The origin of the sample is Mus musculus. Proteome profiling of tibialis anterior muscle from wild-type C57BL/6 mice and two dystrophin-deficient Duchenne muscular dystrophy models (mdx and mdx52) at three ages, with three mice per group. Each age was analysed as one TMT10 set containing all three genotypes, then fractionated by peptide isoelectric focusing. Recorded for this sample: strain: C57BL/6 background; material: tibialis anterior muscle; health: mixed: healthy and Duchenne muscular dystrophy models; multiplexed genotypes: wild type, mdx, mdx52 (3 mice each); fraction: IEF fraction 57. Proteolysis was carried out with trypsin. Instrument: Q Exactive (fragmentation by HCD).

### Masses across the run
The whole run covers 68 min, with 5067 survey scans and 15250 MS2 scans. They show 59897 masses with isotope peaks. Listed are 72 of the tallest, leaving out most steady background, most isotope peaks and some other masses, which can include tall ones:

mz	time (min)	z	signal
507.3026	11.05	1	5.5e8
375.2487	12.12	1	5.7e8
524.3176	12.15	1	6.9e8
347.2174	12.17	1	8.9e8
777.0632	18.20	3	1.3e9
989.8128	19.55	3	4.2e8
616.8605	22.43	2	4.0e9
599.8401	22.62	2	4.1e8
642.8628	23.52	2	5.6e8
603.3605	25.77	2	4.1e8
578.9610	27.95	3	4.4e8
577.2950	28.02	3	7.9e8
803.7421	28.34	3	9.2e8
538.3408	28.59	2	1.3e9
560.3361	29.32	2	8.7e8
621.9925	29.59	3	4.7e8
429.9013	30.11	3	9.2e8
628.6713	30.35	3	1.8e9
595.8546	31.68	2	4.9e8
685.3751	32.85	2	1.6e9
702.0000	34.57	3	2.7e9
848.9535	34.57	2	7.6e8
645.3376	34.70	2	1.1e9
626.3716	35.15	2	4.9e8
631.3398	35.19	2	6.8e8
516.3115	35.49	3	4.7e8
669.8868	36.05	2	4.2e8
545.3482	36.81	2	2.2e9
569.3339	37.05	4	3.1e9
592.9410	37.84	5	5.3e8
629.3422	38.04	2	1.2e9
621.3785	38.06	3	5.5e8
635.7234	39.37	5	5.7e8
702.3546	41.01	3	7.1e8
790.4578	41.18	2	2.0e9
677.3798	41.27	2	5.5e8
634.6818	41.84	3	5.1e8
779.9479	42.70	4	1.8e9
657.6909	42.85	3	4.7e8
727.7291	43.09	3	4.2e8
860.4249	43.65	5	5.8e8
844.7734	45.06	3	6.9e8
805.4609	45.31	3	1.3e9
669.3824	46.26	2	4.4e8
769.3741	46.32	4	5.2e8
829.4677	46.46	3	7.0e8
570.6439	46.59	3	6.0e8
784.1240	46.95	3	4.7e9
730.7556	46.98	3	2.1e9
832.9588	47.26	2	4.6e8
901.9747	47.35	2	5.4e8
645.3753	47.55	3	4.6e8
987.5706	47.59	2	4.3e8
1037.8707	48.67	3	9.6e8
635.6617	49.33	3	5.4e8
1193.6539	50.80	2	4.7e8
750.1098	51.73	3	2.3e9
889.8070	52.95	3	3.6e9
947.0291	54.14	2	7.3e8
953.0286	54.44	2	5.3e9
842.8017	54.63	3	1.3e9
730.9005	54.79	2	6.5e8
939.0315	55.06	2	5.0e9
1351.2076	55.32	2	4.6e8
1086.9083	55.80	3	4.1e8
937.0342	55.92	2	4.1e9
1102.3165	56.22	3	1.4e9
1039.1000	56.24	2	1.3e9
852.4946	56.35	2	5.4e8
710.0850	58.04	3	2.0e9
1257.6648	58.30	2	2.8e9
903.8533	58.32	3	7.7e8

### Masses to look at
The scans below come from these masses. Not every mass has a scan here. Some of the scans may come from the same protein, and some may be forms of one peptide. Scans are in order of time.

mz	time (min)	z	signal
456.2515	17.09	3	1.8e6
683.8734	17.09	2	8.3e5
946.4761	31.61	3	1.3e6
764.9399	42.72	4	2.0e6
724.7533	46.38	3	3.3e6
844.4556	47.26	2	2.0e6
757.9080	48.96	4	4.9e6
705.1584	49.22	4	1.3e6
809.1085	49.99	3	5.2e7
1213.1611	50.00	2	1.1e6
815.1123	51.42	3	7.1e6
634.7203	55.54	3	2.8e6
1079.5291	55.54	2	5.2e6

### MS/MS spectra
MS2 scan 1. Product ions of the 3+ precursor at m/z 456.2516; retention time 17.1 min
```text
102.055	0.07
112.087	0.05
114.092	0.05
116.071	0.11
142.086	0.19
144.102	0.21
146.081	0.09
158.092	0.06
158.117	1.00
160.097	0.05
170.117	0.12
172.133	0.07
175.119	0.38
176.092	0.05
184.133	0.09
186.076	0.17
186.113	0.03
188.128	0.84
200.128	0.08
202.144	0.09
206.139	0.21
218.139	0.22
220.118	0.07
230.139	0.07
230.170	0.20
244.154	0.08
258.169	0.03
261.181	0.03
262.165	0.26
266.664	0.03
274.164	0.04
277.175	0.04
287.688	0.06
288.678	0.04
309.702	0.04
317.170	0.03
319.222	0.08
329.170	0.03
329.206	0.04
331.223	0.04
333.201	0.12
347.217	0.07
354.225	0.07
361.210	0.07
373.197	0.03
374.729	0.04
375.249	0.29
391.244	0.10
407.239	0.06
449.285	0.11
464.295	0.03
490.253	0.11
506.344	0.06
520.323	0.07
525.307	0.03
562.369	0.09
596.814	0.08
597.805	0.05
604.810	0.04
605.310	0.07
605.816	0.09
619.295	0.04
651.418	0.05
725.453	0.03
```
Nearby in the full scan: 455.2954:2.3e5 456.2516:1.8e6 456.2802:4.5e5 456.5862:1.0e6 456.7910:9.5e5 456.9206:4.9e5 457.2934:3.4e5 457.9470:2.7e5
Candidates:
1. [TMT6plex]-MEETK[TMT6plex]DR (prob. 90%)
From: Protein FAM210A (Fam210a, Q8BGY7)
Labelled peaks:
- y1 +R, 175.119
- y4 2+ +TK[TMT6plex]D, 374.729
- b1 +[TMT6plex]-M, 361.210
- b2 +E, 490.253
- b3 +E, 619.295
- b6 2+ +TK[TMT6plex]D, 596.814
- y1-NH3, 158.092
- imm(E), 102.055
- imm(R-NH3), 112.087
- intact tag, 230.170

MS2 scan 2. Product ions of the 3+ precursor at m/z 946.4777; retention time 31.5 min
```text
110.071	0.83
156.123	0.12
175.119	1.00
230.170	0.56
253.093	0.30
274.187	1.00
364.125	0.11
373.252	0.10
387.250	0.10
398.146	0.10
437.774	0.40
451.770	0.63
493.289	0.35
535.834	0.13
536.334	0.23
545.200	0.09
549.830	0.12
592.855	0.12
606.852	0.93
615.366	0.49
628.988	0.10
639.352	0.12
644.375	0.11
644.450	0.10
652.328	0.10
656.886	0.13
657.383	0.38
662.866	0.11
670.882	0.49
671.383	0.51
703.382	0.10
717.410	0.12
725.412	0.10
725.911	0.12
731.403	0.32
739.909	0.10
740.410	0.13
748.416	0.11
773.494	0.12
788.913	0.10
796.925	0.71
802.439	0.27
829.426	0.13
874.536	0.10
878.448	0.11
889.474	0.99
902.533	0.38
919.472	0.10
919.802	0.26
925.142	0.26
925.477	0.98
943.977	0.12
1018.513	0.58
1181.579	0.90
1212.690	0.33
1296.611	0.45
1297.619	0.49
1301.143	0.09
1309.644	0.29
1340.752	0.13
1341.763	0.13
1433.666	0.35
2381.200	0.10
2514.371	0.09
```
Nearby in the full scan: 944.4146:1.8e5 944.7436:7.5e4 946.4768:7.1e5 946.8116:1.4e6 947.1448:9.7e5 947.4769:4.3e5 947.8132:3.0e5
Candidates:
1. [TMT6plex]-GK[TMT6plex]EEM[Oxidation]LNQHDYESASLQEVR (prob. 99%)
From: Alpha-actinin-3 (Actn3, O88990)
Labelled peaks:
- y1 +R, 175.119
- y2 +V, 274.187
- y5 +LQE, 644.375
- y6 +S, 731.403
- y7 +A, 802.439
- y8 +S, 889.474
- y9 +E, 1018.513
- y10 +Y, 1181.579
- y11 +D, 1296.611
- y12 +H, 1433.666
- b2 +[TMT6plex]-GK[TMT6plex], 644.450
- b3 +E, 773.494
- b3 2+, 387.250
- b4 +E, 902.533
- b4 2+, 451.770
- b8-CH4SO, 1340.752
- a4, 874.536
- p-CH4SO 3+, 925.142
- internal-HD, 253.093
- internal-HDYE, 545.200
- imm(H), 110.071
- intact tag, 230.170
- y11 isotope, 1297.619
- b8-CH4SO isotope, 1341.763

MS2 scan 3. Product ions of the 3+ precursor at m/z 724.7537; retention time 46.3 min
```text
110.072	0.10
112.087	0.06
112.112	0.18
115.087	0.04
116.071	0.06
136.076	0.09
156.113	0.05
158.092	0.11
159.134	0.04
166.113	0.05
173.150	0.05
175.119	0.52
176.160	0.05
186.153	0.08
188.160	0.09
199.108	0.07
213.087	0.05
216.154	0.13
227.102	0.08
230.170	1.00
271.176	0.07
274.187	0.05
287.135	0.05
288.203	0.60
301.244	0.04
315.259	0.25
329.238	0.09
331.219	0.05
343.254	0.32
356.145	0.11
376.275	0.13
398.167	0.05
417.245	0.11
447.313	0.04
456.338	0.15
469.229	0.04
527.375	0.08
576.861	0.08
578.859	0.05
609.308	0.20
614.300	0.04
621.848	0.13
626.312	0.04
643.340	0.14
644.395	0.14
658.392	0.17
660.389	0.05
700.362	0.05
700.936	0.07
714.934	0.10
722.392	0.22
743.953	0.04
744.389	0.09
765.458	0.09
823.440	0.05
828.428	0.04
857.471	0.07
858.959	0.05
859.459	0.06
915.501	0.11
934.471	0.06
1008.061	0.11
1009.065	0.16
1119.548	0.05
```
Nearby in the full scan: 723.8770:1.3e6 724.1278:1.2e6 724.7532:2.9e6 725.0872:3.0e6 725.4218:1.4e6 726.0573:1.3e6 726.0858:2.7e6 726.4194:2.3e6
Candidates:
1. [TMT6plex]-ILAGD[Dehydrated]K[TMT6plex]NYITPEELR (prob. 85%)
From: Alpha-actinin-3 (Actn3, O88990)
Labelled peaks:
- y1 +R, 175.119
- y2 +L, 288.203
- y3 +E, 417.245
- y5 +PE, 643.340
- y6 +T, 744.389
- y7 +I, 857.471
- y12 2+, 823.440
- y13 2+ +A, 858.959
- y14 2+ +L, 915.501
- b1 +[TMT6plex]-I, 343.254
- b2 +L, 456.338
- b3 +A, 527.375
- b7 2+, 576.861
- b8 2+ +Y, 658.392
- b9 2+ +I, 714.934
- b10 2+ +T, 765.458
- y1-NH3, 158.092
- y2-NH3, 271.176
- y5-NH3, 626.312
- a1, 315.259
- internal-TP, 199.108
- internal-PE, 227.102
- internal-PEE, 356.145
- internal-PEEL, 469.229
- imm(R-NH3), 112.087
- imm(Y), 136.076
- intact tag, 230.170
- y13 2+ isotope, 859.459

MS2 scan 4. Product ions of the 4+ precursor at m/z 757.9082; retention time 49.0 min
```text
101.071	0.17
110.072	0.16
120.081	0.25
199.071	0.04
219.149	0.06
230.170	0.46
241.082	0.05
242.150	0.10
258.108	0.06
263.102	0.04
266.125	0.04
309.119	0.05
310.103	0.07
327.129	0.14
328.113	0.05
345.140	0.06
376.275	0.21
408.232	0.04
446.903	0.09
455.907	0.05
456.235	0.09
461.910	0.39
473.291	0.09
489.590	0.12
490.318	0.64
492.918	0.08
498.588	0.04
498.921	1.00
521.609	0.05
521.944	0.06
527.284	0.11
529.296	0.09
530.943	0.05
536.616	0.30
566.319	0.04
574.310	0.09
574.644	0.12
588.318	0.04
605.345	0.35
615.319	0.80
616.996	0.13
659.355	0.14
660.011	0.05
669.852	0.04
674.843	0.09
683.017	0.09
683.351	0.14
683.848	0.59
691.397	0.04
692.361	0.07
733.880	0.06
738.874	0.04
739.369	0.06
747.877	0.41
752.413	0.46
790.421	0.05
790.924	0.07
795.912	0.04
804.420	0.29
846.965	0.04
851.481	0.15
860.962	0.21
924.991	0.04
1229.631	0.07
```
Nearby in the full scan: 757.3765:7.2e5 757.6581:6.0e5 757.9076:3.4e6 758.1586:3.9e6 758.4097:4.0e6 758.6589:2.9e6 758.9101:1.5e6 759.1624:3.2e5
Candidates:
1. [TMT6plex]-SNIDRLEGDHQLLQESLVFDNK[TMT6plex] (prob. 99%)
From: Alpha-actinin-3 (Actn3, O88990)
Labelled peaks:
- y1 +K[TMT6plex], 376.275
- y2 +N, 490.318
- y3 +D, 605.345
- y4 +F, 752.413
- y5 +V, 851.481
- b4, 659.355
- b5 2+ +R, 408.232
- b7 2+ +LE, 529.296
- b9 +GD, 1229.631
- b9 2+, 615.319
- b10 2+ +H, 683.848
- b10 3+, 456.235
- b11 2+ +Q, 747.877
- b11 3+, 498.921
- b12 2+ +L, 804.420
- b12 3+, 536.616
- b13 2+ +L, 860.962
- b13 3+, 574.310
- b14 2+ +Q, 924.991
- b14 3+, 616.996
- b15 3+ +E, 660.011
- y2-NH3, 473.291
- y3-NH3, 588.318
- b10-H2O 2+, 674.843
- b11-H2O 2+, 738.874
- b11-NH3 2+, 739.369
- b12-NH3 2+, 795.912
- internal-QL, 242.150
- internal-QE, 258.108
- internal-FD, 263.102
- internal-HQ, 266.125
- internal-QES-H2O, 327.129
- internal-QES, 345.140
- imm(Q), 101.071
- imm(H), 110.072
- imm(F), 120.081
- intact tag, 230.170
- b13 3+ isotope, 574.644

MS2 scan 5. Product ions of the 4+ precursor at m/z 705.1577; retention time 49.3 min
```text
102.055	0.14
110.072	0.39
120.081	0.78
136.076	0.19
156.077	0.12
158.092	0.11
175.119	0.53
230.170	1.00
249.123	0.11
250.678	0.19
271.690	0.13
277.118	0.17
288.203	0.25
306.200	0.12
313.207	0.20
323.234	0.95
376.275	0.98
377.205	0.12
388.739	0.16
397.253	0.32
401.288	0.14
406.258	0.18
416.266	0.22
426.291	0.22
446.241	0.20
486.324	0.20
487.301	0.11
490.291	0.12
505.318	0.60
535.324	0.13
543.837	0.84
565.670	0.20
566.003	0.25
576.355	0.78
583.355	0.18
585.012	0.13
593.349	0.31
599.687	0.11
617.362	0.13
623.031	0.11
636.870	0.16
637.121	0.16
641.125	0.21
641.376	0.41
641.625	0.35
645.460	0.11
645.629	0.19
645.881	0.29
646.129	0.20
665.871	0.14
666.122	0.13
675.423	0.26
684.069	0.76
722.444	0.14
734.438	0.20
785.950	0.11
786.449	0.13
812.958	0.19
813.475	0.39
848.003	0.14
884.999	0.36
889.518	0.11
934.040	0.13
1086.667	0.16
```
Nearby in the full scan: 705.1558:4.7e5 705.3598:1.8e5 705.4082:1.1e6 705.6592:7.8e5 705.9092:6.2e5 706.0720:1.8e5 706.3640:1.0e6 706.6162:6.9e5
Candidates:
1. [TMT6plex]-LRK[TMT6plex]DDPIGNLNTAFEVAEK[TMT6plex] (prob. 99%)
From: Alpha-actinin-3 (Actn3, O88990)
Labelled peaks:
- y1 +K[TMT6plex], 376.275
- y2 +E, 505.318
- y3 +A, 576.355
- y4 +V, 675.423
- b4 2+, 486.324
- b5 +D, 1086.667
- b5 2+, 543.837
- b9 2+, 734.438
- b11 2+ +LN, 848.003
- b11 3+, 565.670
- b13 2+ +TA, 934.040
- b13 3+, 623.031
- y5-H2O, 786.449
- b5-NH3 2+, 535.324
- b6-H2O 2+, 583.355
- b12-H2O 2+, 889.518
- imm(E), 102.055
- imm(F), 120.081
- intact tag, 230.170
- b11 3+ isotope, 566.003

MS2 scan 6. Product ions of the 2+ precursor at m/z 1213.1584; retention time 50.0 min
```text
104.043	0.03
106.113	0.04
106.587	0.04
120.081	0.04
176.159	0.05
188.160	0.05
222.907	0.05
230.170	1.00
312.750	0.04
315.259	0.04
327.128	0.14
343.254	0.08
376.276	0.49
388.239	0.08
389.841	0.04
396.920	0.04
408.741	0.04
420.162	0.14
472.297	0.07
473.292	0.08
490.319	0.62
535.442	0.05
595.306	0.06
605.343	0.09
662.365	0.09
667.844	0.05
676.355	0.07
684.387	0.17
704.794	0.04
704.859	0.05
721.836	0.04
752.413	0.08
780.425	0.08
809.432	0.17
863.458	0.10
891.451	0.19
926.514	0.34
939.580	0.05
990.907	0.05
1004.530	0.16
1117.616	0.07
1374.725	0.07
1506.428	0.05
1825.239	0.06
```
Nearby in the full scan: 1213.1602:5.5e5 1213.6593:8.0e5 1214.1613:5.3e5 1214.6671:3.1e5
Against scan 4, this peptide measures about 603.30 Da lighter. Shared peaks include scan 4's y1, y2, y3 and y4.
Candidates:
1. [TMT6plex]-LEGD[Dehydrated]HQLLQESLVFDNK[TMT6plex] (prob. 85%)
From: Alpha-actinin-3 (Actn3, O88990)
Labelled peaks:
- y1 +K[TMT6plex], 376.276
- y2 +N, 490.319
- y3 +D, 605.343
- y4 +F, 752.413
- b1 +[TMT6plex]-L, 343.254
- b2 +E, 472.297
- b6, 891.451
- b7 +L, 1004.530
- b8 +L, 1117.616
- b10 +QE, 1374.725
- y2-NH3, 473.292
- a1, 315.259
- a6, 863.458
- internal-GD[Dehydrated]HQ, 420.162
- imm(F), 120.081
- intact tag, 230.170

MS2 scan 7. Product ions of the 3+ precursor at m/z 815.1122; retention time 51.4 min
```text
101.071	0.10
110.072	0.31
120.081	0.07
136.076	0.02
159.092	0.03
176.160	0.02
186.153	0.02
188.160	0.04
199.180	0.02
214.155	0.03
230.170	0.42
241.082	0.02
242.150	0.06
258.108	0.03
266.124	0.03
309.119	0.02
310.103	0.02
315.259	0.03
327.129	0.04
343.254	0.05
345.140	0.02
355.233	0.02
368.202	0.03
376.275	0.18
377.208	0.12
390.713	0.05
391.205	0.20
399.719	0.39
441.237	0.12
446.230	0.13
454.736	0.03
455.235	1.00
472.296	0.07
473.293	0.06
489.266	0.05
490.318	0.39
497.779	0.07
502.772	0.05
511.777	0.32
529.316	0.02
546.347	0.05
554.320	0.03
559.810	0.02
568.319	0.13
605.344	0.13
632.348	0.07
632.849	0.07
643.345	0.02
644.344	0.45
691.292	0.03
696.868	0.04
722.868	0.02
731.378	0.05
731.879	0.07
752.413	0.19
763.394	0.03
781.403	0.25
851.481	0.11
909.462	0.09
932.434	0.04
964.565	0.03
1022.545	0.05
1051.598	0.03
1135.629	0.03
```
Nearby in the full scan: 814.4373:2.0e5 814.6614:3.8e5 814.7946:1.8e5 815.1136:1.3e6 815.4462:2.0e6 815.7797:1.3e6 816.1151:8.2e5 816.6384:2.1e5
Relative to scan 6, the neutral mass is about 18.01 Da heavier. Recurring here: that scan's b1, b2, y1, y2, y3 and y4. Shifted by that mass: scan 6's b6 to 909.462, b7 to 1022.545, b8 to 1135.629.
Candidates:
1. [TMT6plex]-LEGDHQLLQESLVFDNK[TMT6plex] (prob. 99%)
From: Alpha-actinin-3 (Actn3, O88990)
Labelled peaks:
- y1 +K[TMT6plex], 376.275
- y2 +N, 490.318
- y3 +D, 605.344
- y4 +F, 752.413
- y5 +V, 851.481
- y6 +L, 964.565
- y7 +S, 1051.598
- b1 +[TMT6plex]-L, 343.254
- b2 +E, 472.296
- b3 +G, 529.316
- b4 +D, 644.344
- b5 +H, 781.403
- b5 2+, 391.205
- b6 +Q, 909.462
- b6 2+, 455.235
- b7 +L, 1022.545
- b7 2+, 511.777
- b8 +L, 1135.629
- b8 2+, 568.319
- b9 2+ +Q, 632.348
- b10 2+ +E, 696.868
- y2-NH3, 473.293
- b5-H2O, 763.394
- b6-H2O 2+, 446.230
- b7-H2O 2+, 502.772
- b8-NH3 2+, 559.810
- b11-H2O 2+, 731.378
- a1, 315.259
- internal-QL-CO, 214.155
- internal-QL, 242.150
- internal-QE, 258.108
- internal-HQ, 266.124
- internal-QES-H2O, 327.129
- internal-QES, 345.140
- internal-QLL, 355.233
- imm(Q), 101.071
- imm(H), 110.072
- imm(F), 120.081
- intact tag, 230.170
- b9 2+ isotope, 632.849
- b11-H2O 2+ isotope, 731.879

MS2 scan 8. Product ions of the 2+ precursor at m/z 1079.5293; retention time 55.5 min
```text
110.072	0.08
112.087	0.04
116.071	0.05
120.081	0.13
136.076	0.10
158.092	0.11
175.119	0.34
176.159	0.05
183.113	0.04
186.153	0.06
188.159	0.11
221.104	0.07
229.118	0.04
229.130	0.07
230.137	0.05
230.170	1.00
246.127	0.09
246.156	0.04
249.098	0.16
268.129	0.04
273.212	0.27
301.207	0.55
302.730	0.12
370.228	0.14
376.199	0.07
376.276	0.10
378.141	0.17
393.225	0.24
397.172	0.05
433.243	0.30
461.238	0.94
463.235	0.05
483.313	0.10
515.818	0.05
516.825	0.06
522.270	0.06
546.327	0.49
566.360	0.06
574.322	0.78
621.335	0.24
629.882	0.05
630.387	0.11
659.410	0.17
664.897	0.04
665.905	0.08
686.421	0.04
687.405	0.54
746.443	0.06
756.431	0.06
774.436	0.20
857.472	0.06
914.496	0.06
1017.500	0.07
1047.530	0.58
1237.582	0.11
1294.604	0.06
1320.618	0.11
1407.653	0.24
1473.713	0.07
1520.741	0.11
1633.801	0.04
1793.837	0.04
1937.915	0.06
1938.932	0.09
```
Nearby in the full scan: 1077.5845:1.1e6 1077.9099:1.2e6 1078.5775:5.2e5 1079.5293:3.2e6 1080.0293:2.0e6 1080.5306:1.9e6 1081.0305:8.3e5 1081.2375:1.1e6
Candidates:
1. [TMT6plex]-AC[Carbamidomethyl]LISM[Oxidation]GYD[Dehydrated]LGEVEFAR (prob. 75%)
2. [TMT6plex]-AC[Carbamidomethyl]LISM[Oxidation]GYDLGE[Dehydrated]VEFAR (prob. 10%)
These differ only in where the modification sits.
From: Alpha-actinin-3 (Actn3, O88990)
Labelled peaks under the best match:
- y1 +R, 175.119
- y2 +A, 246.156
- y3 +F, 393.225
- y4 +E, 522.270
- y5 +V, 621.335
- y9, 1017.500
- y11 +GY, 1237.582
- b1 +[TMT6plex]-A, 301.207
- b2 +C[Carbamidomethyl], 461.238
- b3 +L, 574.322
- b4 +I, 687.405
- b5 +S, 774.436
- y1-NH3, 158.092
- y2-NH3, 229.130
- y3-NH3, 376.199
- y12-CH4SO, 1320.618
- y13-CH4SO, 1407.653
- y14-CH4SO, 1520.741
- b5-H2O, 756.431
- b6-CH4SO, 857.472
- b7-CH4SO, 914.496
- a1, 273.212
- a2, 433.243
- a3, 546.327
- a4, 659.410
- a5, 746.443
- p-CH4SO 2+, 1047.530
- internal-EV, 229.118
- internal-D[Dehydrated]LG, 268.129
- internal-D[Dehydrated]LGE, 397.172
- imm(R-NH3), 112.087
- imm(F), 120.081
- imm(Y), 136.076
- intact tag, 230.170

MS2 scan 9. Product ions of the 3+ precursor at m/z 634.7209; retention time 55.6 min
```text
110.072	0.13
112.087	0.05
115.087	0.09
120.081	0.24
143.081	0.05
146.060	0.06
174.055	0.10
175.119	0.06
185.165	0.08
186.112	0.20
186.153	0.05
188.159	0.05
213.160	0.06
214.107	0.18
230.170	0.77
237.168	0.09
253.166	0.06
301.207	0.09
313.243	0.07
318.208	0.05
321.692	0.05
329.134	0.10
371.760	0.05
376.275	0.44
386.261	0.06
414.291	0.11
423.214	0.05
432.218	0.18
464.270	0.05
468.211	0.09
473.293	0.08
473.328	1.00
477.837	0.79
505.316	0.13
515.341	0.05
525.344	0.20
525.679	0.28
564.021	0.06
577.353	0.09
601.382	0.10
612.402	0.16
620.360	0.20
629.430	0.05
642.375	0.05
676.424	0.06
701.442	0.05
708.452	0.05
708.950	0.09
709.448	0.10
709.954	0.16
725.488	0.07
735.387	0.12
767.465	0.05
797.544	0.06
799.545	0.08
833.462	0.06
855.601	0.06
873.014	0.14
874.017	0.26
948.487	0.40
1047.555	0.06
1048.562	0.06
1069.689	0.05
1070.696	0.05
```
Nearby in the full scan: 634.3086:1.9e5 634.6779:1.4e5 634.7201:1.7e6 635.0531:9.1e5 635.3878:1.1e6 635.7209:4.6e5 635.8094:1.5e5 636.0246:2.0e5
Candidates:
1. [TMT6plex]-LDFK[Succinyl]DVLLRPK[TMT6plex] (prob. 90%)
From: GMP reductase 1 (Gmpr, Q9DCZ1) (or a close relative)
Labelled peaks:
- y1 +K[TMT6plex], 376.275
- y2 +P, 473.328
- y2 2+, 237.168
- y3 +R, 629.430
- y4 2+ +L, 371.760
- y5 +L, 855.601
- y6 2+ +V, 477.837
- y7 +D, 1069.689
- b4, 833.462
- b5 +D, 948.487
- b6 +V, 1047.555
- y3-NH3, 612.402
- y4-NH3, 725.488
- a3, 577.353
- internal-VL-CO, 185.165
- internal-VL, 213.160
- imm(R-NH3), 112.087
- imm(F), 120.081
- intact tag, 230.170
- b6 isotope, 1048.562
- y7 isotope, 1070.696

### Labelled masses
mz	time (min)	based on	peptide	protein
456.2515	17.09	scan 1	[TMT6plex]-MEETK[TMT6plex]DR	Fam210a
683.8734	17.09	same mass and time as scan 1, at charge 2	[TMT6plex]-MEETK[TMT6plex]DR	Fam210a
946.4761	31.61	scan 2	[TMT6plex]-GK[TMT6plex]EEM[Oxidation]LNQHDYESASLQEVR	Actn3
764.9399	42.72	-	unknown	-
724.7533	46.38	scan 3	[TMT6plex]-ILAGD[Dehydrated]K[TMT6plex]NYITPEELR	Actn3
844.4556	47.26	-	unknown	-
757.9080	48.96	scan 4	[TMT6plex]-SNIDRLEGDHQLLQESLVFDNK[TMT6plex]	Actn3
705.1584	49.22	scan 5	[TMT6plex]-LRK[TMT6plex]DDPIGNLNTAFEVAEK[TMT6plex]	Actn3
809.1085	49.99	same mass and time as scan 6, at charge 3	[TMT6plex]-LEGD[Dehydrated]HQLLQESLVFDNK[TMT6plex]	Actn3
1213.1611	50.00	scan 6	[TMT6plex]-LEGD[Dehydrated]HQLLQESLVFDNK[TMT6plex]	Actn3
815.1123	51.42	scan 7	[TMT6plex]-LEGDHQLLQESLVFDNK[TMT6plex]	Actn3
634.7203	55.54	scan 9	[TMT6plex]-LDFK[Succinyl]DVLLRPK[TMT6plex]	Gmpr (or a close relative)
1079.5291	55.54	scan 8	[TMT6plex]-AC[Carbamidomethyl]LISM[Oxidation]GYD[Dehydrated]LGEVEFAR (site uncertain)	Actn3

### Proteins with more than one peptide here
- Scans 2, 3, 4, 5, 6, 7 and 8: 6 peptides of Alpha-actinin-3 (Actn3, O88990). These scans cover residues 209-227, 425-444, 696-717, 786-802 and 843-857 of its 900 residues.